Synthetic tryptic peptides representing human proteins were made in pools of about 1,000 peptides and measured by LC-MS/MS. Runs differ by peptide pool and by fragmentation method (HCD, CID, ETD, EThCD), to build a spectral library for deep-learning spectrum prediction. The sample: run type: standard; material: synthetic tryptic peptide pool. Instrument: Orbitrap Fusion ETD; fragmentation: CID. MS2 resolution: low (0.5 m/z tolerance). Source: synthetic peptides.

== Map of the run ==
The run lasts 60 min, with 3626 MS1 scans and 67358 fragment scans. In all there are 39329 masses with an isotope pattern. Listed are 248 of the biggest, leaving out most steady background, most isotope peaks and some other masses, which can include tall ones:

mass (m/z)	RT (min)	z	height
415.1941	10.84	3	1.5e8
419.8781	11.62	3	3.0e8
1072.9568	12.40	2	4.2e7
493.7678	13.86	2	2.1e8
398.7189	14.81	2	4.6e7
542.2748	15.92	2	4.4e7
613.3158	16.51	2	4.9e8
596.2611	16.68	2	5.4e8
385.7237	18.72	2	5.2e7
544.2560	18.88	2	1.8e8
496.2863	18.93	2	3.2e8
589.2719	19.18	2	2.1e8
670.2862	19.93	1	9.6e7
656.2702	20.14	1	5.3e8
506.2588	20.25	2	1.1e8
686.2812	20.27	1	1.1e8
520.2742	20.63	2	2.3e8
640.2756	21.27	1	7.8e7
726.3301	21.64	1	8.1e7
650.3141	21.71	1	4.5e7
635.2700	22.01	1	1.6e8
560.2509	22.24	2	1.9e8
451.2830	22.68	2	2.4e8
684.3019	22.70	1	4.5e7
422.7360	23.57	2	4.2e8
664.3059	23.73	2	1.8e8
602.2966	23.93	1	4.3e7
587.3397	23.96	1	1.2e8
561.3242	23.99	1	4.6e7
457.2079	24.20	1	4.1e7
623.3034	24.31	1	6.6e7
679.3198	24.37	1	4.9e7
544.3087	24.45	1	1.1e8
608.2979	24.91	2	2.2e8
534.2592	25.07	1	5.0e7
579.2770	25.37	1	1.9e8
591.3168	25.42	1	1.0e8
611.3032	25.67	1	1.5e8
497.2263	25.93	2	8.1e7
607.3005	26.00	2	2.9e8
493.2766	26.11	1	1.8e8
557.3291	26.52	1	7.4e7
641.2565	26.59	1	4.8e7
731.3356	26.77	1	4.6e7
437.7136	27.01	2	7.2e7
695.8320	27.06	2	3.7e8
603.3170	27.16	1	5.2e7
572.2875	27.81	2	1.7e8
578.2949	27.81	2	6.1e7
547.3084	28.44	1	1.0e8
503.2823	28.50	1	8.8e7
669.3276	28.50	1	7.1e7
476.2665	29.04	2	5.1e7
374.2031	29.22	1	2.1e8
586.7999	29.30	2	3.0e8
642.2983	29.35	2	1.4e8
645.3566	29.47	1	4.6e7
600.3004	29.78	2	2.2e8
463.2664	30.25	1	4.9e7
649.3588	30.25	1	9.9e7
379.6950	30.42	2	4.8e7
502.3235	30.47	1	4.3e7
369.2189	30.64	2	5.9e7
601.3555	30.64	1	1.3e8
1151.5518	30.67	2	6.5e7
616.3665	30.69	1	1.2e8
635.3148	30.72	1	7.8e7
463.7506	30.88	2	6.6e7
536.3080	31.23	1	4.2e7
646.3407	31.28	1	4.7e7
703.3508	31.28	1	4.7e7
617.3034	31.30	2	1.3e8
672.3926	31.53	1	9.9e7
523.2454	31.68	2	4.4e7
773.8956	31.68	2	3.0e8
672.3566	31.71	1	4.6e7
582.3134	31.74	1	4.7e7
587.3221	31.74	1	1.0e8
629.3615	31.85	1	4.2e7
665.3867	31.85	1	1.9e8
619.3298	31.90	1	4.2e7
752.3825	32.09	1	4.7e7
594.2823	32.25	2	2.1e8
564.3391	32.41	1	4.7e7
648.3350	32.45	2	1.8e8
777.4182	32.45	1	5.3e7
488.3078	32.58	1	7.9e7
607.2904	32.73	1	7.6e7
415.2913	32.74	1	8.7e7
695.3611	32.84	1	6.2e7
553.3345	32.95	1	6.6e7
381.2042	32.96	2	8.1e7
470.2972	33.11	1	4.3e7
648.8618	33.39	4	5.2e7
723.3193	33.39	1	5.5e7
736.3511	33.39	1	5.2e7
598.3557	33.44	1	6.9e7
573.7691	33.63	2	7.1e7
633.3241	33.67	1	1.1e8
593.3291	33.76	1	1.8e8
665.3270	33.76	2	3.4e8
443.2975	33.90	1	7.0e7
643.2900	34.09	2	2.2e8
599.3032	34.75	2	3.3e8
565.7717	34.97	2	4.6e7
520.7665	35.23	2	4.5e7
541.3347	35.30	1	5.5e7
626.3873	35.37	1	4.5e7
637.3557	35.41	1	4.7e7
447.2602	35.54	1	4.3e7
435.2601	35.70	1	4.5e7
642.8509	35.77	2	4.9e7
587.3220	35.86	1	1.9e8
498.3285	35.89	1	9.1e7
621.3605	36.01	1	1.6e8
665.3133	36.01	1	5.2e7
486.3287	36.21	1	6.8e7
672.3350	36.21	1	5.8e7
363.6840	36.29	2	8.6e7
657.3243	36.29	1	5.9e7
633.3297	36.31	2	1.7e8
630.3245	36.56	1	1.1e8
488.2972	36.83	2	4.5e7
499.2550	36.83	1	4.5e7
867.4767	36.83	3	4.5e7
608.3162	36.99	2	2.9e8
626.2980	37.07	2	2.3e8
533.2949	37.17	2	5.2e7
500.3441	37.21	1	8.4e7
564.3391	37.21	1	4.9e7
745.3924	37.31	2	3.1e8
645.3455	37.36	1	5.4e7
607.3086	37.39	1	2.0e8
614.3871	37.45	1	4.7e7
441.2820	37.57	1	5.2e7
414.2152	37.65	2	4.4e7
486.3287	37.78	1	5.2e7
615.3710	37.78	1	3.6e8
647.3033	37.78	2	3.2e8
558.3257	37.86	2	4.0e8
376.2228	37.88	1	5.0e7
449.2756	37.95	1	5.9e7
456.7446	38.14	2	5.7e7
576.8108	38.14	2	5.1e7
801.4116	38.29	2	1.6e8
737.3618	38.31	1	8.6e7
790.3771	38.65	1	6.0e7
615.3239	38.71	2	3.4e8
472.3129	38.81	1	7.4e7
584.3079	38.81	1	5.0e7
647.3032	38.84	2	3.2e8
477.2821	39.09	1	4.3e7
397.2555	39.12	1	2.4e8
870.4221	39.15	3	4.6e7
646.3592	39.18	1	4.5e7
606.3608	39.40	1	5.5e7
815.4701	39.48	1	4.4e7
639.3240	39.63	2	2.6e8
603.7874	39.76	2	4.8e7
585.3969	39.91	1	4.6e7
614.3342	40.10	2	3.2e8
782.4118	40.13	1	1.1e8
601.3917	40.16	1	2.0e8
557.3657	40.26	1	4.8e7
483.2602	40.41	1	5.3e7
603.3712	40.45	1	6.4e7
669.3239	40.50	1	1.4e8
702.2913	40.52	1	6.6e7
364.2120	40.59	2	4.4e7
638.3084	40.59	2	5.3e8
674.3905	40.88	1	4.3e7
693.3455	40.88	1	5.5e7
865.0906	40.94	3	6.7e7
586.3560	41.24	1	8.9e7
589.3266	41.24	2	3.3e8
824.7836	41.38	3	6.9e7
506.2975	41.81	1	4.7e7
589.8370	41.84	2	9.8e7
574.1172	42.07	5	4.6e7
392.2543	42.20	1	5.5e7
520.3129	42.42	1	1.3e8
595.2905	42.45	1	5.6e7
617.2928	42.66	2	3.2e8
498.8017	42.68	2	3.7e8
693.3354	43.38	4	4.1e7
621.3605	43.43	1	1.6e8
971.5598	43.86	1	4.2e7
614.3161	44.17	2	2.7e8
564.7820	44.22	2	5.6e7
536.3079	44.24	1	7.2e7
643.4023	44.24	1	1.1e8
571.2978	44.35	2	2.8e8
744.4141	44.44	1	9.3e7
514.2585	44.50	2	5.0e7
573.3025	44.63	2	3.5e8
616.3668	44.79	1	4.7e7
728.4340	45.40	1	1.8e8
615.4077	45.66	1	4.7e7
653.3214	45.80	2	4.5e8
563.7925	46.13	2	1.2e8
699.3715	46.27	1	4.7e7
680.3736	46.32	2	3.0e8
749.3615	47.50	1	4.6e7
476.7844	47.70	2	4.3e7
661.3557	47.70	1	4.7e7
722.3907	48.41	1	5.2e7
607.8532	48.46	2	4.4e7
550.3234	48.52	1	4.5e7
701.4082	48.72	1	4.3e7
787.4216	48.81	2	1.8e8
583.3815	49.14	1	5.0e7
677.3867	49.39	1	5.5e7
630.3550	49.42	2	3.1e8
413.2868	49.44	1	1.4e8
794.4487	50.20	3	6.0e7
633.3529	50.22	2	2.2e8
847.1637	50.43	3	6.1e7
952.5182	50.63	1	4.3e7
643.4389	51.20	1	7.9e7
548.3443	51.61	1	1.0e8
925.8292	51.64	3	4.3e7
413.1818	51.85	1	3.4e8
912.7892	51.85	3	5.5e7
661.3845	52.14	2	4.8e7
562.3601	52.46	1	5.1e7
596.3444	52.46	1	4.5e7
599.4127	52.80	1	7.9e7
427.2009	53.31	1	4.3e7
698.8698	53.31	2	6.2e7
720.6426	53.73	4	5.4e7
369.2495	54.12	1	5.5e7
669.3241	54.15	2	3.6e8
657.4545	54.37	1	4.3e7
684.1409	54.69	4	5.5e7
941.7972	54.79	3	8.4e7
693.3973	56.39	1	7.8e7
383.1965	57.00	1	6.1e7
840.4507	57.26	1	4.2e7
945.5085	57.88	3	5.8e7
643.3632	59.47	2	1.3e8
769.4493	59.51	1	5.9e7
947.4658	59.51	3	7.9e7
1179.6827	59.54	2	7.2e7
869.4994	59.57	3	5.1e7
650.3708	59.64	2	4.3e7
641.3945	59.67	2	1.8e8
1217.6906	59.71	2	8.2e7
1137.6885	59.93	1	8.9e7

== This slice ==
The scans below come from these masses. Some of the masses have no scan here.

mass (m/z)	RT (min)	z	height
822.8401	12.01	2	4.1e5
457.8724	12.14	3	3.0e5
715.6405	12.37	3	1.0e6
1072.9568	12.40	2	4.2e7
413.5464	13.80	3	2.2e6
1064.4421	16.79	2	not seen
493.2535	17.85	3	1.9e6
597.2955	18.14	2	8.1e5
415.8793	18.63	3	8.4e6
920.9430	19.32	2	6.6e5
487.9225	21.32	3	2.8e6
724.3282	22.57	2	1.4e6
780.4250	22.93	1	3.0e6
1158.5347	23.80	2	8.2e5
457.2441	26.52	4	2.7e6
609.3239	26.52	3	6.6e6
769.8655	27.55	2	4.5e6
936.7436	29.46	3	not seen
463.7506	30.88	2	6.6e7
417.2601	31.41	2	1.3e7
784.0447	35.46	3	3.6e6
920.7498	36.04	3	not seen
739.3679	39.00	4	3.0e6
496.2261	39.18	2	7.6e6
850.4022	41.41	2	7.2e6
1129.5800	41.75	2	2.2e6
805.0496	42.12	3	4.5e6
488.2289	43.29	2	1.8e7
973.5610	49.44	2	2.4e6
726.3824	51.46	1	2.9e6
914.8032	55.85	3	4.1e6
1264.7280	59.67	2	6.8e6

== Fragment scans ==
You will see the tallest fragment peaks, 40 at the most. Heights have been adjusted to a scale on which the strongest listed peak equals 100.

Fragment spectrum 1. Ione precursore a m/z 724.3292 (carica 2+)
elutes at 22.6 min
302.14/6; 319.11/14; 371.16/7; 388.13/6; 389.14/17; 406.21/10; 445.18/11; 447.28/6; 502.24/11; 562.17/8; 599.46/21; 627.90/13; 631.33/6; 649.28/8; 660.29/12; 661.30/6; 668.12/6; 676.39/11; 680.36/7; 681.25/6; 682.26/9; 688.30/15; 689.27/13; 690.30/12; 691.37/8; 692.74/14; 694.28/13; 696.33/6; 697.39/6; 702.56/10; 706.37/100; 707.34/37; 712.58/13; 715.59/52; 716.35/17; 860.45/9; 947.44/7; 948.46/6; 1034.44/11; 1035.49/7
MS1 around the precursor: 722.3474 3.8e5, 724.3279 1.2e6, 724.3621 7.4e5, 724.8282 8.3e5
Annotation: 319.11 [y3 +GSR]; 447.28 [y5 +GA]; 562.17 [y6 +D]; 860.45 [y9 +GLQ]; 947.44 [y10 +S]; 1034.44 [y11 +S]; 599.46 [y12 2+ +Y]; 302.14 [y3-NH3]; 715.59 [parent-H2O 2+]; 1035.49 [y11 iso1]
Best match: SYYSSGLQDGAGSR
Confidence in the match: 0.99

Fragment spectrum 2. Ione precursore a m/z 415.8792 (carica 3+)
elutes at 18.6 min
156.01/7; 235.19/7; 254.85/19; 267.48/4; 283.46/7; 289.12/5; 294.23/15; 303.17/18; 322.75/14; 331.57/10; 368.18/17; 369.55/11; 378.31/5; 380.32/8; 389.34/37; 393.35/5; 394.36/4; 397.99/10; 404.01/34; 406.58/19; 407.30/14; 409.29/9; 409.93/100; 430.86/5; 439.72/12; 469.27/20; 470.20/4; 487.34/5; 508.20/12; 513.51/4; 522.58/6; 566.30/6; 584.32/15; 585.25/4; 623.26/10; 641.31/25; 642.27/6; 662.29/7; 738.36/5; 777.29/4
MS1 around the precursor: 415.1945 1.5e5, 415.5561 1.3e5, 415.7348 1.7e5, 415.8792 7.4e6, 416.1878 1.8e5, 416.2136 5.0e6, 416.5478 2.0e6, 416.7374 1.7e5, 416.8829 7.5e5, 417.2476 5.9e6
Annotation: 156.01 [y1 +H]; 368.18 [y3 +LV]; 469.27 [y4 +T]; 235.19 [y4 2+]; 584.32 [y5 +D]; 641.31 [y6 +G]; 738.36 [y7 +P]; 369.55 [y7 2+]; 508.20 [b5]; 254.85 [b5 2+]; 303.17 [b6 2+ +P]; 662.29 [b7 +G]; 331.57 [b7 2+]; 777.29 [b8 +D]; 389.34 [b8 2+]; 439.72 [b9 2+ +T]; 566.30 [y5-H2O]; 623.26 [y6-H2O]; 409.29 [y8-H2O 2+]; 294.23 [b6-H2O 2+]; 322.75 [b7-H2O 2+]; 380.32 [b8-H2O 2+]; 430.86 [b9-H2O 2+]; 487.34 [b10-H2O 2+]; 409.93 [parent-H2O 3+]; 470.20 [y4 iso1]; 585.25 [y5 iso1]; 642.27 [y6 iso1]
Best match: TTHAPPGDTLVH
Confidence in the match: 0.99

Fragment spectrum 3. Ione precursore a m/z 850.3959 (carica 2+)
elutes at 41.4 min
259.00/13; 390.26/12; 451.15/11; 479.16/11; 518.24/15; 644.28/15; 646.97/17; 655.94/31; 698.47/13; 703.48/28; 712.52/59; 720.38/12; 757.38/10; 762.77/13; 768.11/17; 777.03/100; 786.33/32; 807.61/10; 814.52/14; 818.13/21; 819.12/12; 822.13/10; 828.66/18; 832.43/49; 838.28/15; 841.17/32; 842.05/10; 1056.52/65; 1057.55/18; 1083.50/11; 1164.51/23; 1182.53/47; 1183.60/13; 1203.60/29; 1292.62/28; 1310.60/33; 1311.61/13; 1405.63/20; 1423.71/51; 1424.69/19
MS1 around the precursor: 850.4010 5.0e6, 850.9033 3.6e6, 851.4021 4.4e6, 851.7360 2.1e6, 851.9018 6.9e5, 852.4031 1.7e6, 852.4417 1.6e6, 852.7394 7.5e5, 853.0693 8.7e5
Annotation: 390.26 [y3 +IEE]; 518.24 [y4 +Q]; 1056.52 [y9]; 1203.60 [y10 +F]; 1423.71 [y12 +GY]; 644.28 [b5]; 1083.50 [b9]; 1182.53 [b10 +V]; 1310.60 [b11 +Q]; 655.94 [b11 2+]; 479.16 [b4-H2O]; 1164.51 [b10-H2O]; 1292.62 [b11-H2O]; 259.00 [y2-H2O or b2-H2O]; 703.48 [y12-H2O 2+ or b12-H2O 2+]; 712.52 [y12 2+ or b12 2+]; 777.03 [b13 2+ or y13-H2O 2+]; 786.33 [y13 2+ or y7-NH3]; 1405.63 [y12-H2O or b12-H2O]; 841.17 [parent-H2O 2+]; 1057.55 [y9 iso1]; 1183.60 [b10 iso1]; 1311.61 [b11 iso1]; 1424.69 [y12 iso1]
Best match: EFGYFPRDAVQIEE
Confidence in the match: 0.85

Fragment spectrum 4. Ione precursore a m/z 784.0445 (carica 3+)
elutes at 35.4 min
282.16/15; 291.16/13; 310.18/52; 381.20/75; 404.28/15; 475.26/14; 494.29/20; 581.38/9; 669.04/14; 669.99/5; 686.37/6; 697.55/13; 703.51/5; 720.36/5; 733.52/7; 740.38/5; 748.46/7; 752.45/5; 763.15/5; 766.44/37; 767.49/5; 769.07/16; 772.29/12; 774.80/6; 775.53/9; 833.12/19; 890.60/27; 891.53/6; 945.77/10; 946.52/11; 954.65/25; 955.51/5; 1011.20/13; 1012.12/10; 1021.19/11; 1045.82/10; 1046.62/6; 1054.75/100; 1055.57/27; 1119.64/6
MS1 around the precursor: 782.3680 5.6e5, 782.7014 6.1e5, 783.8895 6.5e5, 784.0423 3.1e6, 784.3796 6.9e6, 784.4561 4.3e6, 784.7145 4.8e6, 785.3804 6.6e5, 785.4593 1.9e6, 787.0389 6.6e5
Annotation: 310.18 [y2 +YK]; 669.04 [y12 2+]; 733.52 [y13 2+ +E]; 769.07 [y14 2+ +A]; 833.12 [y16 2+ +GA]; 890.60 [y17 2+ +D]; 1011.20 [y19 2+ +LQ]; 1054.75 [y20 2+ +S]; 703.51 [y20 3+]; 686.37 [b6]; 1021.19 [b20 2+]; 748.46 [y7-NH3]; 954.65 [y18 2+ or b19-H2O 2+]
Best match: LESLQDGAAESPYSHLGGIDYK
Confidence in the match: 0.90

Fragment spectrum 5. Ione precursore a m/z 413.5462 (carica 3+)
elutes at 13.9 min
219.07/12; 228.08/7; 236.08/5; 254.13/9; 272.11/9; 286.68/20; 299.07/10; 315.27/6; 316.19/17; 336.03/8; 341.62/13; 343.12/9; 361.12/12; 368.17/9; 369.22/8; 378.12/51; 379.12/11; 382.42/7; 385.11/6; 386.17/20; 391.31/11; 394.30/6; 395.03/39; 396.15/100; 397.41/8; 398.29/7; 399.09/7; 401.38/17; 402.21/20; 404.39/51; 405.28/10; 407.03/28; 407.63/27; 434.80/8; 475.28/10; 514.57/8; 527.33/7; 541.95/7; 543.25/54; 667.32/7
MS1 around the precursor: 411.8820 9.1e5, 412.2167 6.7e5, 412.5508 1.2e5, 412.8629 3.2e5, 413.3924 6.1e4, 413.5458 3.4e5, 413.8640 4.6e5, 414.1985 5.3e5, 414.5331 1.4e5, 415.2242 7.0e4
Annotation: 404.39 [y4]; 475.28 [y5 +A]; 286.68 [y6 2+ +P]; 315.27 [y7 2+ +G]; 514.57 [y10 2+ +REL]; 543.25 [y11 2+ +G]; 395.03 [y12 3+ +P]; 368.17 [b4]; 667.32 [b7 +ELG]; 272.11 [y3-NH3]; 386.17 [y4-H2O]; 407.63 [parent-H2O 3+]; 405.28 [y4 iso1]
Best match: GPGRELGPADGGR
Confidence in the match: 0.99

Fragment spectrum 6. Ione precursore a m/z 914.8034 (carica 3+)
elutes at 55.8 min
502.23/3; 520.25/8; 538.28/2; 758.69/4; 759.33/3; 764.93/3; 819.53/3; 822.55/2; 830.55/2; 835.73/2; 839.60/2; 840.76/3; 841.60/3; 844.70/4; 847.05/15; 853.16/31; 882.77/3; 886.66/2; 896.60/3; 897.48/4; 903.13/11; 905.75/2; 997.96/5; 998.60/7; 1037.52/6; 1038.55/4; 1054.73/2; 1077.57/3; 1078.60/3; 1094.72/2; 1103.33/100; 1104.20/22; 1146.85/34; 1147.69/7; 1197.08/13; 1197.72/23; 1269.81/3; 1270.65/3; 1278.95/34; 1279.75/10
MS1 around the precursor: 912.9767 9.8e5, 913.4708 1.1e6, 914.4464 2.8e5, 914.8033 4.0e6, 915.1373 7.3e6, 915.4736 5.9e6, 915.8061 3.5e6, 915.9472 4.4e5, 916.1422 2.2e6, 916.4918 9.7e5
Annotation: 1037.52 [y9]; 819.53 [y14 2+]; 997.96 [y17 2+ +PFI]; 1054.73 [y18 2+ +L]; 1103.33 [y19 2+ +P]; 1146.85 [y20 2+ +S]; 1278.95 [y22 2+ +YT]; 538.28 [b5]; 520.25 [b5-H2O]; 1197.08 [y21 2+ or b21 2+]; 1038.55 [y9 iso1]
Best match: SVYTSPLPFIFHNTTPSFNQLFGK
Confidence in the match: 0.90

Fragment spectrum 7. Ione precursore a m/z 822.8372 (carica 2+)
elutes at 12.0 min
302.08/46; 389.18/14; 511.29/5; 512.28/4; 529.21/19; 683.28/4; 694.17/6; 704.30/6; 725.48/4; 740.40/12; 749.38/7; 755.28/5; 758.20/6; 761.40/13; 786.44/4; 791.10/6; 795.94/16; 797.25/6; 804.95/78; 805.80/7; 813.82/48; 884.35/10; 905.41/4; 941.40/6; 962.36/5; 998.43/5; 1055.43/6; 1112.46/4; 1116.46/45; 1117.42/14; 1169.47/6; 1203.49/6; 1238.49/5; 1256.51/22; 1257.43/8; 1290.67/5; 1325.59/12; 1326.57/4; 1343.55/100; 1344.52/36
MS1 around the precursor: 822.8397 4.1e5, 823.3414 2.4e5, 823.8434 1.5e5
Annotation: 302.08 [y3 +PGE]; 389.18 [y4 +S]; 704.30 [y9]; 761.40 [y10 +G]; 905.41 [y12 +GS]; 962.36 [y13 +G]; 1116.46 [y15 +PG]; 1203.49 [y16 +S]; 529.21 [b5]; 683.28 [b7 +PG]; 740.40 [b8 +G]; 797.25 [b9 +G]; 884.35 [b10 +S]; 941.40 [b11 +G]; 998.43 [b12 +G]; 1055.43 [b13 +G]; 1112.46 [b14 +G]; 1169.47 [b15 +G]; 1256.51 [b16 +S]; 1343.55 [b17 +S]; 511.29 [b5-H2O]; 1238.49 [b16-H2O]; 1325.59 [b17-H2O]; 813.82 [parent-H2O 2+]; 1117.42 [y15 iso1]; 1257.43 [b16 iso1]; 1344.52 [b17 iso1]
Best match: QPESSPGGGSGGGGGSSPGE
Confidence in the match: 0.98

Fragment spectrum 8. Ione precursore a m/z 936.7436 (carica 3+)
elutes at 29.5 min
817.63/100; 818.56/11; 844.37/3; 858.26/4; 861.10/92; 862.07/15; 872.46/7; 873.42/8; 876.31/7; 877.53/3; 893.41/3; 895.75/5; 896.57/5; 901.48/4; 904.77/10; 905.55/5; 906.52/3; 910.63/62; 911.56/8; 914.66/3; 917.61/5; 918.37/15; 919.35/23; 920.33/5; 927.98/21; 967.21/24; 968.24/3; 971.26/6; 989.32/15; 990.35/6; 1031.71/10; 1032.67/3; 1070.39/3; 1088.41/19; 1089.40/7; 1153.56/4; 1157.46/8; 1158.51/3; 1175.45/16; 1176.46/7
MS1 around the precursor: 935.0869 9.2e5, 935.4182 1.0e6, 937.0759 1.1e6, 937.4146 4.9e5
Annotation: 817.63 [y15 2+]; 861.10 [y16 2+ +S]; 910.63 [y17 2+ +V]; 967.21 [y18 2+ +I]; 1031.71 [y19 2+ +E]; 1153.56 [y21 2+ +DE]; 876.31 [b7]; 989.32 [b8 +I]; 1088.41 [b9 +V]; 1175.45 [b10 +S]; 858.26 [b7-H2O]; 1157.46 [b10-H2O]; 990.35 [b8 iso1]; 1089.40 [b9 iso1]; 1158.51 [b10-H2O iso1]; 1176.46 [b10 iso1]
Best match: EDEEDEEIVSPPPVESEAAQSC[Carbamidomethyl]HPK
Confidence in the match: 0.90

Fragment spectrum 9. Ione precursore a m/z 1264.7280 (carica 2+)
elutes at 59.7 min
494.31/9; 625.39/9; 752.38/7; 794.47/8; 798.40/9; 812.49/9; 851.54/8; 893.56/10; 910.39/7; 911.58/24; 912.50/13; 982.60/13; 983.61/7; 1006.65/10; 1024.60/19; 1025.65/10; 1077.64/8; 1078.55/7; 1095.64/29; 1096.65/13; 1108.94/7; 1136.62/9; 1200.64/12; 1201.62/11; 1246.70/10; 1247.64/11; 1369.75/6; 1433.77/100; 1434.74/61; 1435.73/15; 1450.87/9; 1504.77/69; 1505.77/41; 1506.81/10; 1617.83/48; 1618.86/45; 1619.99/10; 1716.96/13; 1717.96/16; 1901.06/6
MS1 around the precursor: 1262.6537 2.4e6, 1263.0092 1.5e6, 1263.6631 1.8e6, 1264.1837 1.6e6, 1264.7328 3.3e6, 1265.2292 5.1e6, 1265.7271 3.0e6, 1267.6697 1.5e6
Annotation: 910.39 [y8]; 1136.62 [y10 +LL]; 1433.77 [y13 +PTV]; 1504.77 [y14 +A]; 1617.83 [y15 +I]; 1716.96 [y16 +V]; 1901.06 [y18 +AL]; 812.49 [b9]; 911.58 [b10 +V]; 1024.60 [b11 +I]; 1095.64 [b12 +A]; 794.47 [b9-H2O]; 893.56 [b10-H2O]; 1006.65 [b11-H2O]; 1077.64 [b12-H2O]; 912.50 [b10 iso1]; 1025.65 [b11 iso1]; 1096.65 [b12 iso1]; 1434.74 [y13 iso1]; 1505.77 [y14 iso1]; 1618.86 [y15 iso1]; 1717.96 [y16 iso1]
Best match: LLSGSAVALVIAPTVLLTM[Oxidation]LSSAER
Confidence in the match: 0.90

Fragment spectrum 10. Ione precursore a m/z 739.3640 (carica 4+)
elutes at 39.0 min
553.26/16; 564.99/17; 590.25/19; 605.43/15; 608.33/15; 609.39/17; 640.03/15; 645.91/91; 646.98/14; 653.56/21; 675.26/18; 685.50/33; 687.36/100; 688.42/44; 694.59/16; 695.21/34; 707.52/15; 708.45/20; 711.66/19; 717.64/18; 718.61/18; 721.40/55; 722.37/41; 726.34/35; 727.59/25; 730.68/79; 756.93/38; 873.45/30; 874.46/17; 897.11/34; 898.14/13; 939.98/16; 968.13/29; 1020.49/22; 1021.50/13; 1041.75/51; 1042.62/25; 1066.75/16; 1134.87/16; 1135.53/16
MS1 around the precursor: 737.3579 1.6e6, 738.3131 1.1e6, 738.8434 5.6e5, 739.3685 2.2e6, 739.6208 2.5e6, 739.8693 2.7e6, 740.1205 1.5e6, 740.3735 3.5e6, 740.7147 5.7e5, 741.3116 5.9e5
Annotation: 590.25 [y5]; 687.36 [y6 +P]; 873.45 [y7 +W]; 1020.49 [y8 +F]; 1135.53 [y9 +D]; 1066.75 [y18 2+]; 711.66 [y18 3+]; 897.11 [y23 3+]; 939.98 [y24 3+ +E]; 726.34 [b6]; 968.13 [b17 2+]; 1041.75 [b18 2+ +F]; 1134.87 [b19 2+ +W]; 645.91 [b17 3+ or y16 3+]; 688.42 [y6 iso1]; 874.46 [y7 iso1]; 1021.50 [y8 iso1]
Best match: HEMVTKPPVISSHFTQDFWPDQSIK
Confidence in the match: 0.90

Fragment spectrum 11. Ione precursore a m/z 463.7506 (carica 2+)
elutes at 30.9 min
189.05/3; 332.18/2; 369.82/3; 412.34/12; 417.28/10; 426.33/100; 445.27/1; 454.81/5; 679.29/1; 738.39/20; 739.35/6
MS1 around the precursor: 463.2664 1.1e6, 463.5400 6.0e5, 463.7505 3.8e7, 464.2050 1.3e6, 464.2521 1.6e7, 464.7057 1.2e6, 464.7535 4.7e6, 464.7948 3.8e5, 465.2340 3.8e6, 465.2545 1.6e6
Annotation: 189.05 [y2 +LG]; 417.28 [y4 +DL]; 738.39 [b7]; 369.82 [b7 2+]; 426.33 [b8 2+ +L]; 454.81 [parent-H2O 2+]; 739.35 [b7 iso1]
Best match: LHTASDLLG
Confidence in the match: 0.85

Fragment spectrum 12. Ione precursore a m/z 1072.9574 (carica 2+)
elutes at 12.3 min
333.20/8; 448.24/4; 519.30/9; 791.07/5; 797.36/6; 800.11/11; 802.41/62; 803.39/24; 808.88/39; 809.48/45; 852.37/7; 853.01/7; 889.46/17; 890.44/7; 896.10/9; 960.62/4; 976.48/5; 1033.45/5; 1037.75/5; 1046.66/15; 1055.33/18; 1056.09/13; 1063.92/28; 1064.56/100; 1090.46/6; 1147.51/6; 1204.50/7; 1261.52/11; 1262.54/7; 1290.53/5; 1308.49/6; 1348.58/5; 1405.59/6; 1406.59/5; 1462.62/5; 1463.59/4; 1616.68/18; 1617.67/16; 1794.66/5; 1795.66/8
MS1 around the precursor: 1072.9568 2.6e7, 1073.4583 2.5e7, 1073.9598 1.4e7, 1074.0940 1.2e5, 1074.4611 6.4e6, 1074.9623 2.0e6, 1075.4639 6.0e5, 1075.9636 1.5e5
Relative to scan 7, this peptide measures about 500.24 Da heavier. Shared peaks include scan 7's b9 and b13. Moved by the same mass: scan 7's y3 to 802.41 (y8 here), y4 to 889.46 (y9 here), y9 to 1204.50 (y14 here), y10 to 1261.52 (y15 here), y12 to 1405.59 (y17 here).
Annotation: 333.20 [y3 +TGR]; 448.24 [y4 +D]; 519.30 [y5 +A]; 802.41 [y8 +PGE]; 889.46 [y9 +S]; 976.48 [y10 +S]; 1033.45 [y11 +G]; 1090.46 [y12 +G]; 1147.51 [y13 +G]; 1204.50 [y14 +G]; 1261.52 [y15 +G]; 1348.58 [y16 +S]; 1405.59 [y17 +G]; 1462.62 [y18 +G]; 1616.68 [y20 +PG]; 808.88 [y20 2+]; 852.37 [y21 2+ +S]; 896.10 [y22 2+ +S]; 960.62 [y23 2+ +E]; 797.36 [b9]; 1055.33 [b13]; 800.11 [y20-H2O 2+]; 1794.66 [b22-H2O]; 1795.66 [b22-NH3]; 1063.92 [parent-H2O 2+]; 803.39 [y8 iso1]; 890.44 [y9 iso1]; 1262.54 [y15 iso1]; 1406.59 [y17 iso1]; 1463.59 [y18 iso1]; 1617.67 [y20 iso1]
Best match: QPESSPGGGSGGGGGSSPGEADTGR
Confidence in the match: 0.99

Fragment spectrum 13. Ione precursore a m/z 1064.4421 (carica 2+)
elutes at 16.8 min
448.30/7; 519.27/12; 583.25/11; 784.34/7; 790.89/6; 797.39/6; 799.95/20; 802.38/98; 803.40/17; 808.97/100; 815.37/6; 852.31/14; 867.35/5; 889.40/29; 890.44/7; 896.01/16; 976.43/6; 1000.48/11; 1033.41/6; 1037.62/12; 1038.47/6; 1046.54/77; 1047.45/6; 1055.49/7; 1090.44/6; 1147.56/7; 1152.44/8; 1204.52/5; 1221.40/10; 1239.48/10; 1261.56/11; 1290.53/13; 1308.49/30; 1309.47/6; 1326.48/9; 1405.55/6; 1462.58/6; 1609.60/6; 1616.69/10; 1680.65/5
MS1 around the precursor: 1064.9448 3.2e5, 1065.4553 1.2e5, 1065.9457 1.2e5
Compared with scan 12, the neutral mass is about 17.03 Da lighter. Recurring here: that scan's y12, y13, y14, y15, y20, y20 2+, y21 2+ and y22 2+.
Annotation: 448.30 [y4]; 519.27 [y5 +A]; 802.38 [y8 +PGE]; 889.40 [y9 +S]; 976.43 [y10 +S]; 1033.41 [y11 +G]; 1090.44 [y12 +G]; 1147.56 [y13 +G]; 1204.52 [y14 +G]; 1261.56 [y15 +G]; 1616.69 [y20]; 808.97 [y20 2+]; 852.31 [y21 2+ +S]; 896.01 [y22 2+ +S]; 867.35 [b10]; 1152.44 [b15]; 1239.48 [b16 +S]; 1326.48 [b17 +S]; 1609.60 [b20 +PGE]; 1680.65 [b21 +A]; 784.34 [y8-H2O]; 799.95 [y20-H2O 2+]; 1221.40 [b16-H2O]; 1308.49 [b17-H2O]; 1055.49 [parent-H2O 2+]; 803.40 [y8 iso1]; 890.44 [y9 iso1]
Best match: [Gln->pyro-Glu]-QPESSPGGGSGGGGGSSPGEADTGR
Confidence in the match: 0.99

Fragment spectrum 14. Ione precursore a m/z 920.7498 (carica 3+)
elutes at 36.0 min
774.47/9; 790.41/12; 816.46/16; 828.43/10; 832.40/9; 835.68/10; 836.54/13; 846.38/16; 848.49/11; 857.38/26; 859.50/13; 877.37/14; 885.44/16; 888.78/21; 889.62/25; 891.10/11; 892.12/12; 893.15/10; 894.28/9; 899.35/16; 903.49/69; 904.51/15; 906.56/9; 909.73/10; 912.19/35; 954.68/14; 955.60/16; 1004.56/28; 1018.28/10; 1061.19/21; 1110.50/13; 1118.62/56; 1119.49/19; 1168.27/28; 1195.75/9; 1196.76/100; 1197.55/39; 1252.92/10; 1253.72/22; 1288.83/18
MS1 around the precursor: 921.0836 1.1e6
Annotation: 816.46 [y14 2+]; 1004.56 [y17 2+ +VNY]; 1061.19 [y18 2+ +I]; 1118.62 [y19 2+ +D]; 1168.27 [y20 2+ +V]; 1196.76 [y21 2+ +G]; 1288.83 [y23 2+ +AL]; 774.47 [b15 2+]; 1018.28 [b19 2+]
Best match: SPALGVDIVNYNSGC[Carbamidomethyl]N[Deamidated]ENEADHLDR
Confidence in the match: 0.30
Other contenders: SPALGVDIVNYNSGC[Carbamidomethyl]NEN[Deamidated]EADHLDR (prob. 0.25); SPALGVDIVNYN[Deamidated]SGC[Carbamidomethyl]NENEADHLDR (prob. 0.25); SPALGVDIVN[Deamidated]YNSGC[Carbamidomethyl]NENEADHLDR (prob. 0.05)

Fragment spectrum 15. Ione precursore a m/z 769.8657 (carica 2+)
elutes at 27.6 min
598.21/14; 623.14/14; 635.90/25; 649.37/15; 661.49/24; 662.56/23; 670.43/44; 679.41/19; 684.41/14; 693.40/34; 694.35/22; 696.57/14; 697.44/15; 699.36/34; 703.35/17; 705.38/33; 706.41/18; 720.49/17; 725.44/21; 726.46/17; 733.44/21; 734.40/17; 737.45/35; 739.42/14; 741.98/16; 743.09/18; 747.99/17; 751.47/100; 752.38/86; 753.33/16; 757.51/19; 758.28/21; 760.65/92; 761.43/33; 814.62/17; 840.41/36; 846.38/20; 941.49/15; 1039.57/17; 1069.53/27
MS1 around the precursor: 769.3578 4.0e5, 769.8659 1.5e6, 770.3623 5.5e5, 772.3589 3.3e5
Annotation: 598.21 [y5]; 699.36 [y6 +T]; 846.38 [y7 +F]; 693.40 [b7]; 840.41 [b8 +F]; 941.49 [b9 +T]; 1069.53 [b10 +Q]; 760.65 [parent-H2O 2+]
Best match: TIGHGQVFTQNSSY
Confidence in the match: 0.99

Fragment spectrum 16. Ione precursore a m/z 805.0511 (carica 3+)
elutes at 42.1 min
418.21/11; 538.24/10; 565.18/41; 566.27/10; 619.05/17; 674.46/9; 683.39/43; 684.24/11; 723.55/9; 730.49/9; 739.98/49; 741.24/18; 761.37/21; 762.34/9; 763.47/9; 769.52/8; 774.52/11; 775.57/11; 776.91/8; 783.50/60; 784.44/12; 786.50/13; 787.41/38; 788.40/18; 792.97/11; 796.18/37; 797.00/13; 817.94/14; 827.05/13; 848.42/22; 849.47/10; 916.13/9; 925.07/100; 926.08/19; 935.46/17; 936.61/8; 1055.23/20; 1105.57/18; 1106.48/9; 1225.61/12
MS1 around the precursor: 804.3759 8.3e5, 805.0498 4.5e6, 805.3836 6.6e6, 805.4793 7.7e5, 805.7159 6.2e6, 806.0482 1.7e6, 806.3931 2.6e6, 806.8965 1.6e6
Annotation: 565.18 [y5]; 761.37 [y7 +PV]; 848.42 [y8 +S]; 935.46 [y9 +S]; 619.05 [b11 2+]; 683.39 [b12 2+ +E]; 739.98 [b13 2+ +L]; 783.50 [b14 2+ +S]; 827.05 [b15 2+ +S]; 925.07 [b17 2+ +PV]; 1055.23 [b19 2+ +PY]; 1105.57 [b20 2+ +T]; 674.46 [b12-H2O 2+]; 774.52 [b14-H2O 2+]; 817.94 [b15-H2O 2+]; 916.13 [b17-H2O 2+]; 566.27 [y5 iso1]; 762.34 [y7 iso1]; 849.47 [y8 iso1]; 936.61 [y9 iso1]
Best match: HPSHDYDISLAELSSPVPYTNA
Confidence in the match: 0.90

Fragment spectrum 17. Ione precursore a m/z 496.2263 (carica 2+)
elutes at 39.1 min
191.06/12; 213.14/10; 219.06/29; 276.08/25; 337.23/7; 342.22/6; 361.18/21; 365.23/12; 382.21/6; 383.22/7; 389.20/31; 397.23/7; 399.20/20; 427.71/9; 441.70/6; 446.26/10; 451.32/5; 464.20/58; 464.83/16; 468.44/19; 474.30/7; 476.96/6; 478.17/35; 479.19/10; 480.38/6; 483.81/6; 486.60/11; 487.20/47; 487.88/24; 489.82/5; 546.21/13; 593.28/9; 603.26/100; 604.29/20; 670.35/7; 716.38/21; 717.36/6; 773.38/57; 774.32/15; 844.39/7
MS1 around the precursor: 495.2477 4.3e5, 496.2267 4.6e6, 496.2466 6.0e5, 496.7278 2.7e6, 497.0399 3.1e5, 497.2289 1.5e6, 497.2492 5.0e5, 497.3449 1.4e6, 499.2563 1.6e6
Annotation: 213.14 [y2 +GH]; 399.20 [y3 +W]; 546.21 [y4 +F]; 603.26 [y5 +G]; 716.38 [y6 +L]; 773.38 [y7 +G]; 844.39 [y8 +A]; 219.06 [b2 +M[Oxidation]A]; 276.08 [b3 +G]; 389.20 [b4 +L]; 446.26 [b5 +G]; 593.28 [b6 +F]; 382.21 [y3-NH3]; 191.06 [a2]; 361.18 [a4]; 487.20 [parent-H2O 2+]; 604.29 [y5 iso1]; 717.36 [y6 iso1]; 774.32 [y7 iso1]
Best match: M[Oxidation]AGLGFWGH
Confidence in the match: 0.99

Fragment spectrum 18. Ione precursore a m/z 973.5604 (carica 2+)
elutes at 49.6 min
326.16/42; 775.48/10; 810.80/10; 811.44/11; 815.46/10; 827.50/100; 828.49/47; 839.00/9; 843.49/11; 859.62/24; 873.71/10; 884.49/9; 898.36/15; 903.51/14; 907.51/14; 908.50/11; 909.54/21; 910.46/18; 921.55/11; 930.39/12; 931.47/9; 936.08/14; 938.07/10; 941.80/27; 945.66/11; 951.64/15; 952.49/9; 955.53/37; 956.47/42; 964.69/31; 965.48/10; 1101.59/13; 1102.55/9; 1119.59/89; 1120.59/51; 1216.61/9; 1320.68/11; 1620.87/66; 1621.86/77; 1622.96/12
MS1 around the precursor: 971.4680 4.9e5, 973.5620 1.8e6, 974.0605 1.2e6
Annotation: 326.16 [y3 +PPL]; 827.50 [y8]; 956.47 [y9 +E]; 775.48 [b7]; 903.51 [b9 +GA]; 1119.59 [b11 +SE]; 1216.61 [b12 +P]; 1620.87 [b16]; 859.62 [b17 2+ +P]; 815.46 [b8-NH3]; 1101.59 [b11-H2O]; 964.69 [parent-H2O 2+]; 828.49 [y8 iso1]; 1120.59 [b11 iso1]; 1621.86 [b16 iso1]
Best match: ILIHGLQGASEPPPPLPPL
Confidence in the match: 0.90

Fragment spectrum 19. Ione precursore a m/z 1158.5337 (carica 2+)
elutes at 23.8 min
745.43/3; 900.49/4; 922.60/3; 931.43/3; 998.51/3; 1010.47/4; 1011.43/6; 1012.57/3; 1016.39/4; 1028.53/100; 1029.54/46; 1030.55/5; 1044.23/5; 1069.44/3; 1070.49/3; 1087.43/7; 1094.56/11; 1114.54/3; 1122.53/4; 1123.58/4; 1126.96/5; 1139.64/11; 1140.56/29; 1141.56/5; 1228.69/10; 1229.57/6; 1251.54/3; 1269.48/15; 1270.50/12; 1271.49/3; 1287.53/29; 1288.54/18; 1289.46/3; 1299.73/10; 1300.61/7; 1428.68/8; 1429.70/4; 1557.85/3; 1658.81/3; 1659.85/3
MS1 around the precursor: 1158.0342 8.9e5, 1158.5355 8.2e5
Annotation: 745.43 [y6]; 931.43 [y8 +GE]; 1028.53 [y9 +P]; 1228.69 [y11 +AE]; 1299.73 [y12 +A]; 1428.68 [y13 +E]; 1557.85 [y14 +E]; 1658.81 [y15 +T]; 922.60 [y17 2+ +GQ]; 1288.54 [b13]; 1010.47 [y9-H2O]; 1011.43 [y9-NH3]; 1139.64 [y10-H2O]; 1140.56 [y10-NH3]; 1012.57 [y9-NH3 iso1]; 1029.54 [y9 iso1]; 1229.57 [y11 iso1]; 1289.46 [b13 iso1]; 1300.61 [y12 iso1]; 1429.70 [y13 iso1]; 1659.85 [y15 iso1]
Best match: GQTADGQTEEAAEPGEQLQTQK
Confidence in the match: 0.90

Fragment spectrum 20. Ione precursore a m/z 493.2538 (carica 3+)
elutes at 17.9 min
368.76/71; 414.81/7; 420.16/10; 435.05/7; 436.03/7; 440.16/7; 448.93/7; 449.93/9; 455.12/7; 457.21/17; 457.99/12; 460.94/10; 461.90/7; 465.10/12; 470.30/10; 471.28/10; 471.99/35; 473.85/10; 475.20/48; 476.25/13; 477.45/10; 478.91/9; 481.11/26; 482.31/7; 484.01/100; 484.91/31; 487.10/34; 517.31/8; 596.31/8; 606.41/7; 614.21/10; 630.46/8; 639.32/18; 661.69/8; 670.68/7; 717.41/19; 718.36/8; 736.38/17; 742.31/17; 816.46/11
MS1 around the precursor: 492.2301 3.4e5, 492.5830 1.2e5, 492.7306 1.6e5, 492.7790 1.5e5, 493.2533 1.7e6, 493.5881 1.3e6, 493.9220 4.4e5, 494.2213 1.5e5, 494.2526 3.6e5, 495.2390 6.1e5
Annotation: 639.32 [y6]; 736.38 [y7 +P]; 368.76 [y7 2+]; 606.41 [y11 2+]; 670.68 [y12 2+ +E]; 614.21 [b5]; 742.31 [b6 +K]; 420.16 [b7 2+ +P]; 596.31 [b5-H2O]
Best match: HEM[Oxidation]VTKPPVISSH
Confidence in the match: 0.99

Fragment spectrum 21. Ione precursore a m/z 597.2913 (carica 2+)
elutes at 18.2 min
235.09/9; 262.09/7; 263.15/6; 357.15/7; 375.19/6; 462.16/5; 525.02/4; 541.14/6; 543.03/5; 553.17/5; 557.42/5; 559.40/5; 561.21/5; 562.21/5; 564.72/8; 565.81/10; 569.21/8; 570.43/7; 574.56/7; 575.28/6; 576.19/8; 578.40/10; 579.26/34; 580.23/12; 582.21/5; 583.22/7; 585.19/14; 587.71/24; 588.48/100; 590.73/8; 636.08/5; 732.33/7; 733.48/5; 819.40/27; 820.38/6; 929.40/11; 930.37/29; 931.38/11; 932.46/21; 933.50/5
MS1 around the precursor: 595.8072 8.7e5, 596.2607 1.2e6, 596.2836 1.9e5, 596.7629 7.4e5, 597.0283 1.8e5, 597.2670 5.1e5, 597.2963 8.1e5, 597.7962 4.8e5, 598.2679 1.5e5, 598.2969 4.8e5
Annotation: 732.33 [y6]; 819.40 [y7 +S]; 932.46 [y8 +I]; 262.09 [b2 +C[Carbamidomethyl]T]; 375.19 [b3 +I]; 462.16 [b4 +S]; 576.19 [b5 +N]; 357.15 [b3-H2O]; 588.48 [parent-H2O 2+]; 820.38 [y7 iso1]; 933.50 [y8 iso1]
Best match: C[Carbamidomethyl]TISNQETIK
Confidence in the match: 0.75

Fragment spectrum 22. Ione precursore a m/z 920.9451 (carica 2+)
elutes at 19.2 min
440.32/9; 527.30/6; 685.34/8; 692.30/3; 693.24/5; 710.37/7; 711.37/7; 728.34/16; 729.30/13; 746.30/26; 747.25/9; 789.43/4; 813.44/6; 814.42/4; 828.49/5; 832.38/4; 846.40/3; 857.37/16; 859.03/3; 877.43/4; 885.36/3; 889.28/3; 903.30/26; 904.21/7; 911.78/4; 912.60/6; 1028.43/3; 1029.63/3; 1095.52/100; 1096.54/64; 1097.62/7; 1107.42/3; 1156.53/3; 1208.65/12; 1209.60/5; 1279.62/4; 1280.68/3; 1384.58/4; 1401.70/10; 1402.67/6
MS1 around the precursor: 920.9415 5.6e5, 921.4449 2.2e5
Annotation: 440.32 [y4]; 527.30 [y5 +S]; 685.34 [y7 +GT]; 813.44 [y8 +Q]; 1095.52 [y11 +PGQ]; 1208.65 [y12 +L]; 1279.62 [y13 +A]; 746.30 [b8]; 1028.43 [b11 +PGQ]; 1156.53 [b12 +Q]; 1401.70 [b15 +GTS]; 728.34 [b8-H2O]; 1384.58 [b15-NH3]; 747.25 [b8 iso1]; 814.42 [y8 iso1]; 1029.63 [b11 iso1]; 1096.54 [y11 iso1]; 1209.60 [y12 iso1]; 1280.68 [y13 iso1]; 1402.67 [b15 iso1]
Best match: GSDSSQALPGQQGTSPPAR
Confidence in the match: 0.90

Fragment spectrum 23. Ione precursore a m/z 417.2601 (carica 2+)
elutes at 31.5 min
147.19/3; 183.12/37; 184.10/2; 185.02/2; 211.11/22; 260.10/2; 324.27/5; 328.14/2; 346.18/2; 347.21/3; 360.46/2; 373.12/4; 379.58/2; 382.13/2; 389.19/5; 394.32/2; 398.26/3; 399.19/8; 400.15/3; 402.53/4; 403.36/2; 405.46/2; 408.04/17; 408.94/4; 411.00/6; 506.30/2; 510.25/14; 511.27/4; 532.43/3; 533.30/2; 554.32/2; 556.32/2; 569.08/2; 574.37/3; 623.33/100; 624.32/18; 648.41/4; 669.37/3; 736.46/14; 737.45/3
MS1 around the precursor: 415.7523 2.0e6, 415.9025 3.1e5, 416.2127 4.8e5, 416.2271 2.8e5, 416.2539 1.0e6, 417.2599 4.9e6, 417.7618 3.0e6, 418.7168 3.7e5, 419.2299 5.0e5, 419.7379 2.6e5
Annotation: 147.19 [y1 +K]; 260.10 [y2 +I]; 347.21 [y3 +S]; 510.25 [y4 +Y]; 623.33 [y5 +I]; 736.46 [y6 +I]; 211.11 [b2 +PI]; 324.27 [b3 +I]; 574.37 [b5 +YS]; 556.32 [b5-H2O]; 669.37 [b6-H2O]; 183.12 [a2]; 408.04 [parent-H2O 2+]; 511.27 [y4 iso1]; 624.32 [y5 iso1]; 737.45 [y6 iso1]
Best match: PIIYSIK
Confidence in the match: 0.60
Other contenders: PIIYSLK (prob. 0.35)

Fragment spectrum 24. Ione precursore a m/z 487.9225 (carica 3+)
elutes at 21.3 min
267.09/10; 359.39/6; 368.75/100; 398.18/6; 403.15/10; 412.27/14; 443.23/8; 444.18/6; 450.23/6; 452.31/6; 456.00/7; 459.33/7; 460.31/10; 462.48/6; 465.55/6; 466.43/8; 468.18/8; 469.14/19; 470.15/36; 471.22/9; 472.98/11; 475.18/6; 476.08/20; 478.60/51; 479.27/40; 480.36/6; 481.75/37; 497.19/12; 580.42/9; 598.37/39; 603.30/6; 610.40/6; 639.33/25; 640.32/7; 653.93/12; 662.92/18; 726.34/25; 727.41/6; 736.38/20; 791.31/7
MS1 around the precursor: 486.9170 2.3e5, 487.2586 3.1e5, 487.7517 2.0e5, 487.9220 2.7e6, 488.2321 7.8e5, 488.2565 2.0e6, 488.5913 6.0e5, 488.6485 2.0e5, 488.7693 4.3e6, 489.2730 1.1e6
Relative to scan 20, the neutral mass is about 15.99 Da lighter. Recurring here: that scan's y6, y7 and y7 2+. Shifted by that mass, divided by the ion's charge: scan 20's b6 to 726.34, b7 2+ to 412.27, y11 2+ to 598.37, y12 2+ to 662.92.
Annotation: 443.23 [y4]; 639.33 [y6 +PV]; 736.38 [y7 +P]; 368.75 [y7 2+]; 598.37 [y11 2+]; 662.92 [y12 2+ +E]; 267.09 [b2 +HE]; 398.18 [b3 +M]; 497.19 [b4 +V]; 726.34 [b6 +TK]; 412.27 [b7 2+ +P]; 610.40 [b11 2+]; 479.27 [b4-H2O]; 403.15 [b7-H2O 2+]; 653.93 [b12 2+ or y12-H2O 2+]; 480.36 [b4-H2O iso1]; 640.32 [y6 iso1]; 727.41 [b6 iso1]
Best match: HEMVTKPPVISSH
Confidence in the match: 0.99

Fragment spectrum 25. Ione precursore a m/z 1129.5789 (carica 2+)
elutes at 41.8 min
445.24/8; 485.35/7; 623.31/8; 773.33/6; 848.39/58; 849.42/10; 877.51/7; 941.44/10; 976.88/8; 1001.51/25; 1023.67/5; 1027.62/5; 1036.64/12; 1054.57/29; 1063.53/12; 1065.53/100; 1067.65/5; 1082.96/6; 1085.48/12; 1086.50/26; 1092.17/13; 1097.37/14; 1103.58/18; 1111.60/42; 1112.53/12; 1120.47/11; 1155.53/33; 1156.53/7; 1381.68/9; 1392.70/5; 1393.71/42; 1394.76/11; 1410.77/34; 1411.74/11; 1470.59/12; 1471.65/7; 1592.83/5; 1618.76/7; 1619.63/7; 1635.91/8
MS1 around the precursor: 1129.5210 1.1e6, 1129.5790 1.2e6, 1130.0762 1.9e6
Annotation: 623.31 [y6]; 848.39 [y8 +PQ]; 1155.53 [y11 +PPL]; 1381.68 [y13 +PE]; 1065.53 [y20 2+]; 877.51 [b8]; 1103.58 [b10 +PE]; 1410.77 [b13 +PPL]; 1635.91 [b15 +PQ]; 1027.62 [b19 2+]; 1092.17 [b20 2+ +E]; 1085.48 [b10-H2O]; 1086.50 [b10-NH3]; 1392.70 [b13-H2O]; 1393.71 [b13-NH3]; 1618.76 [b15-NH3]; 1120.47 [parent-H2O 2+]; 849.42 [y8 iso1]; 1156.53 [y11 iso1]; 1394.76 [b13-NH3 iso1]; 1411.74 [b13 iso1]; 1619.63 [b15-NH3 iso1]
Best match: QGLQVLTHPEPPLPQGPYTEG
Confidence in the match: 0.99

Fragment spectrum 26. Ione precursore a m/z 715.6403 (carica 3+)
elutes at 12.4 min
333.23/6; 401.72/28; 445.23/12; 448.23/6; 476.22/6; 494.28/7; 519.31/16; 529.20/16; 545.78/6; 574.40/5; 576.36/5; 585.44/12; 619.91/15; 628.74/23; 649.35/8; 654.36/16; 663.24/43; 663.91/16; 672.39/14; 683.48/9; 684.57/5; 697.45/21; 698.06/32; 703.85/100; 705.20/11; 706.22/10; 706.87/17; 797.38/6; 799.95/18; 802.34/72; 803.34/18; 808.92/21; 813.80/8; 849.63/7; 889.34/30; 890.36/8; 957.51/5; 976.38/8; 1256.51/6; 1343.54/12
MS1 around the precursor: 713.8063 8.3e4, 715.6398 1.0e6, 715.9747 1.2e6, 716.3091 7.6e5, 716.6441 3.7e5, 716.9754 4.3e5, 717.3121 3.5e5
The same neutral mass as scan 12, in a different charge state and at about the same time. The peaks in common include that scan's b9, y3, y4, y5, y8, y9, y10 and y20 2+.
Annotation: 333.23 [y3 +TGR]; 448.23 [y4 +D]; 519.31 [y5 +A]; 705.20 [y7 +GE]; 802.34 [y8 +P]; 401.72 [y8 2+]; 889.34 [y9 +S]; 445.23 [y9 2+]; 976.38 [y10 +S]; 545.78 [y12 2+ +GG]; 574.40 [y13 2+ +G]; 808.92 [y20 2+]; 529.20 [b5]; 797.38 [b9]; 585.44 [b15 2+]; 1256.51 [b16 +S]; 628.74 [b16 2+]; 1343.54 [b17 +S]; 672.39 [b17 2+]; 813.80 [b20 2+ +PGE]; 849.63 [b21 2+ +A]; 957.51 [b23 2+ +DT]; 799.95 [y20-H2O 2+]; 576.36 [b15-H2O 2+]; 619.91 [b16-H2O 2+]; 663.24 [b17-H2O 2+]; 803.34 [y8 iso1]; 890.36 [y9 iso1]
Best match: QPESSPGGGSGGGGGSSPGEADTGR
Confidence in the match: 0.99

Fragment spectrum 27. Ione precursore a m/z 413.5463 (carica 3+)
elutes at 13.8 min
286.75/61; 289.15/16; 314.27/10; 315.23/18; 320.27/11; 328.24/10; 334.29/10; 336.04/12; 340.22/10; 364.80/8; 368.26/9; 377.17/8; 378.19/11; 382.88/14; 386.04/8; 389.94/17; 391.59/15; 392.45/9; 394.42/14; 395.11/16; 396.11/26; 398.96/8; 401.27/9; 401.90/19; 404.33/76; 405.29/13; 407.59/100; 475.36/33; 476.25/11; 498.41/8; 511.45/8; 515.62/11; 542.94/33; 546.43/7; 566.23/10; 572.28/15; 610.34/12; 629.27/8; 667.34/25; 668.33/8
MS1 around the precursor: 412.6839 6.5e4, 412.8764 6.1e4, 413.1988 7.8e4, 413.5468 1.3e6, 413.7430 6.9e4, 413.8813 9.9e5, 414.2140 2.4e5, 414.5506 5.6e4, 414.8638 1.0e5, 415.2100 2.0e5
The same precursor as scan 5 and at about the same time. Recurring here: scan 5's b4, b7, y4, y5, y6 2+, y7 2+ and y11 2+.
Annotation: 289.15 [y3 +GGR]; 404.33 [y4 +D]; 475.36 [y5 +A]; 572.28 [y6 +P]; 286.75 [y6 2+]; 629.27 [y7 +G]; 315.23 [y7 2+]; 542.94 [y11 2+]; 368.26 [b4]; 610.34 [b6 +EL]; 667.34 [b7 +G]; 334.29 [b7 2+]; 382.88 [b8 2+ +P]; 340.22 [a4]; 407.59 [parent-H2O 3+]; 405.29 [y4 iso1]; 476.25 [y5 iso1]; 668.33 [b7 iso1]
Best match: GPGRELGPADGGR
Confidence in the match: 0.99

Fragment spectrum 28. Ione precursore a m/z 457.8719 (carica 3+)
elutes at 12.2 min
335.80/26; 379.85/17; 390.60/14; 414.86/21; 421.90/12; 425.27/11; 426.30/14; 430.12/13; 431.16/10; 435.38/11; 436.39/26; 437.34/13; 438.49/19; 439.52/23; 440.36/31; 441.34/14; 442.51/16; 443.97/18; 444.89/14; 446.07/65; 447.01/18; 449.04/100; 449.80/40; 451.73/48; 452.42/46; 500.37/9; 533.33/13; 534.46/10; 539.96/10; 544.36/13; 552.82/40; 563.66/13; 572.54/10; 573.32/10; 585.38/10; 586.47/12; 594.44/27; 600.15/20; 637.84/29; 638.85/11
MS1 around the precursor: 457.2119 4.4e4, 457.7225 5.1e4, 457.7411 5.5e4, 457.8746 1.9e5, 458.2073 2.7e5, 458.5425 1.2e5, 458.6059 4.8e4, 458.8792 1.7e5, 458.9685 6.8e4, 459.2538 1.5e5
Annotation: 426.30 [y3 +NHR]; 379.85 [y6 2+ +GDC[Carbamidomethyl]]; 436.39 [y7 2+ +L]; 500.37 [y9 2+ +AG]; 594.44 [y11 2+ +TS]; 637.84 [y12 2+ +S]
Best match: PSTSAGLGDC[Carbamidomethyl]NHR
Confidence in the match: 0.99

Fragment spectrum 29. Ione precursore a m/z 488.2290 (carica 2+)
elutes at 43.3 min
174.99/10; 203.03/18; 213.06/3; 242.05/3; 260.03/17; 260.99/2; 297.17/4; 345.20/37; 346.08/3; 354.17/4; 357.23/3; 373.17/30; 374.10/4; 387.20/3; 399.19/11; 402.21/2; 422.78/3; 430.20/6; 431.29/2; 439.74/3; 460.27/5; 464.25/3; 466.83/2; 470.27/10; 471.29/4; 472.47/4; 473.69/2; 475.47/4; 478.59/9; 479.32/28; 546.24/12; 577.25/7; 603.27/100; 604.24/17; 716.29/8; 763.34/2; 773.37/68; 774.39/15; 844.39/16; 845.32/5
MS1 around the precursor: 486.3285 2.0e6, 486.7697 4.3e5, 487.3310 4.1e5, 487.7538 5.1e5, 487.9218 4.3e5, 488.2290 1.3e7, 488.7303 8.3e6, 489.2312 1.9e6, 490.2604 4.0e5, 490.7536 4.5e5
Compared with scan 17, this peptide measures about 15.99 Da lighter. Shared peaks include scan 17's y2, y3, y4, y5, y6, y7 and y8. Shifted by that mass: that scan's b2 to 203.03, b3 to 260.03, b4 to 373.17, b5 to 430.20, b6 to 577.25.
Annotation: 213.06 [y2 +GH]; 399.19 [y3 +W]; 546.24 [y4 +F]; 603.27 [y5 +G]; 716.29 [y6 +L]; 773.37 [y7 +G]; 387.20 [y7 2+]; 844.39 [y8 +A]; 422.78 [y8 2+]; 203.03 [b2 +MA]; 260.03 [b3 +G]; 373.17 [b4 +L]; 430.20 [b5 +G]; 577.25 [b6 +F]; 763.34 [b7 +W]; 242.05 [b3-H2O]; 174.99 [a2]; 345.20 [a4]; 402.21 [a5]; 479.32 [parent-H2O 2+]; 374.10 [b4 iso1]; 431.29 [b5 iso1]; 604.24 [y5 iso1]; 774.39 [y7 iso1]; 845.32 [y8 iso1]
Best match: MAGLGFWGH
Confidence in the match: 0.99

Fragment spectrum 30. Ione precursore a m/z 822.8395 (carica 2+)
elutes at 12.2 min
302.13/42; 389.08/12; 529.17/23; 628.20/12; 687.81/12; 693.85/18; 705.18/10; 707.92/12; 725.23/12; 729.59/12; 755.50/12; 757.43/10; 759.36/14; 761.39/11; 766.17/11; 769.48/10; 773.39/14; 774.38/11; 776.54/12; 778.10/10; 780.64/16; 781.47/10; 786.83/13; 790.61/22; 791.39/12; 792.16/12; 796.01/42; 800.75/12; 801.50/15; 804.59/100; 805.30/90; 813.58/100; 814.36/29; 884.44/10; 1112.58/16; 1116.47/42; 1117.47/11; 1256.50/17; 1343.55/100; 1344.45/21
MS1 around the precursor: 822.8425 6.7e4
The same precursor as scan 7 and at about the same time. The peaks in common include scan 7's b10, b14, b16, b17, y3, y4, y10 and y15.
Annotation: 302.13 [y3 +PGE]; 389.08 [y4 +S]; 761.39 [y10]; 1116.47 [y15]; 529.17 [b5]; 884.44 [b10]; 1112.58 [b14]; 1256.50 [b16 +GS]; 1343.55 [b17 +S]; 813.58 [parent-H2O 2+]; 1117.47 [y15 iso1]; 1344.45 [b17 iso1]
Best match: QPESSPGGGSGGGGGSSPGE
Confidence in the match: 0.90

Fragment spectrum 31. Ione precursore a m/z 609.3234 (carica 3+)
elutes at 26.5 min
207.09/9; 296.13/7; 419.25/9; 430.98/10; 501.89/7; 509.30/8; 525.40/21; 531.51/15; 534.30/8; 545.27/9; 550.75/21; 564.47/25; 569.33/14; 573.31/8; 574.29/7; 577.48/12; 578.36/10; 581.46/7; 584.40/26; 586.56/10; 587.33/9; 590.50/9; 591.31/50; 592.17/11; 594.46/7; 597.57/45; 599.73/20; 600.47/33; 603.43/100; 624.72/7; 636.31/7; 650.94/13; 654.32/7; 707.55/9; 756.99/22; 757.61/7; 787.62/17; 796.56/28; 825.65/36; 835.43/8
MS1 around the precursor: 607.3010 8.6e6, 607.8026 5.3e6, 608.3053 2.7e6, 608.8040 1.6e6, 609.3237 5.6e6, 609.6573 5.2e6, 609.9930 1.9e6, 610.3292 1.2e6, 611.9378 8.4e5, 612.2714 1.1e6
Annotation: 654.32 [y6]; 624.72 [y12 2+]; 796.56 [y15 2+ +SQK]; 531.51 [y15 3+]; 835.43 [b8]; 650.94 [b12 2+]; 707.55 [b13 2+ +L]; 756.99 [b14 2+ +V]; 825.65 [b15 2+ +H]; 550.75 [b15 3+]; 296.13 [y3-H2O]; 636.31 [y6-H2O]; 787.62 [y15-H2O 2+]; 207.09 [a2 or y4 2+]; 509.30 [b10-H2O 2+ or y5-NH3]; 603.43 [parent-H2O 3+]
Best match: SFSQKGSLISHQLVHTG
Confidence in the match: 0.99

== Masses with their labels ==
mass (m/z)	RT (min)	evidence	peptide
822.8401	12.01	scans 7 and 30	QPESSPGGGSGGGGGSSPGE
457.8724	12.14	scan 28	PSTSAGLGDC[Carbamidomethyl]NHR
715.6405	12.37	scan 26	QPESSPGGGSGGGGGSSPGEADTGR
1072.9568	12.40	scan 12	QPESSPGGGSGGGGGSSPGEADTGR
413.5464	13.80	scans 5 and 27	GPGRELGPADGGR
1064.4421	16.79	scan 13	[Gln->pyro-Glu]-QPESSPGGGSGGGGGSSPGEADTGR
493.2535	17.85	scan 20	HEM[Oxidation]VTKPPVISSH
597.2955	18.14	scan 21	C[Carbamidomethyl]TISNQETIK (uncertain)
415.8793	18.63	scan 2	TTHAPPGDTLVH
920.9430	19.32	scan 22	GSDSSQALPGQQGTSPPAR
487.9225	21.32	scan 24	HEMVTKPPVISSH
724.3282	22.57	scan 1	SYYSSGLQDGAGSR
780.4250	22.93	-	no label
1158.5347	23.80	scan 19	GQTADGQTEEAAEPGEQLQTQK
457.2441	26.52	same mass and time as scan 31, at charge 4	SFSQKGSLISHQLVHTG
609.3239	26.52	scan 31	SFSQKGSLISHQLVHTG
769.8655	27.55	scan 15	TIGHGQVFTQNSSY
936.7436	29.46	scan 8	EDEEDEEIVSPPPVESEAAQSC[Carbamidomethyl]HPK
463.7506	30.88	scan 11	LHTASDLLG
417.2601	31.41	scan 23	PIIYSIK (I or L uncertain)
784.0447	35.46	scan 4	LESLQDGAAESPYSHLGGIDYK
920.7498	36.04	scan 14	SPALGVDIVNYNSGC[Carbamidomethyl]N[Deamidated]ENEADHLDR (site uncertain)
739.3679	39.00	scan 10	HEMVTKPPVISSHFTQDFWPDQSIK
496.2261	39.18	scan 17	M[Oxidation]AGLGFWGH
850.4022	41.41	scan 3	EFGYFPRDAVQIEE
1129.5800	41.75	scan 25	QGLQVLTHPEPPLPQGPYTEG
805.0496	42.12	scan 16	HPSHDYDISLAELSSPVPYTNA
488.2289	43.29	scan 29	MAGLGFWGH
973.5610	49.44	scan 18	ILIHGLQGASEPPPPLPPL
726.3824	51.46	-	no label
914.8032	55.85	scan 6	SVYTSPLPFIFHNTTPSFNQLFGK
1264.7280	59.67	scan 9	LLSGSAVALVIAPTVLLTM[Oxidation]LSSAER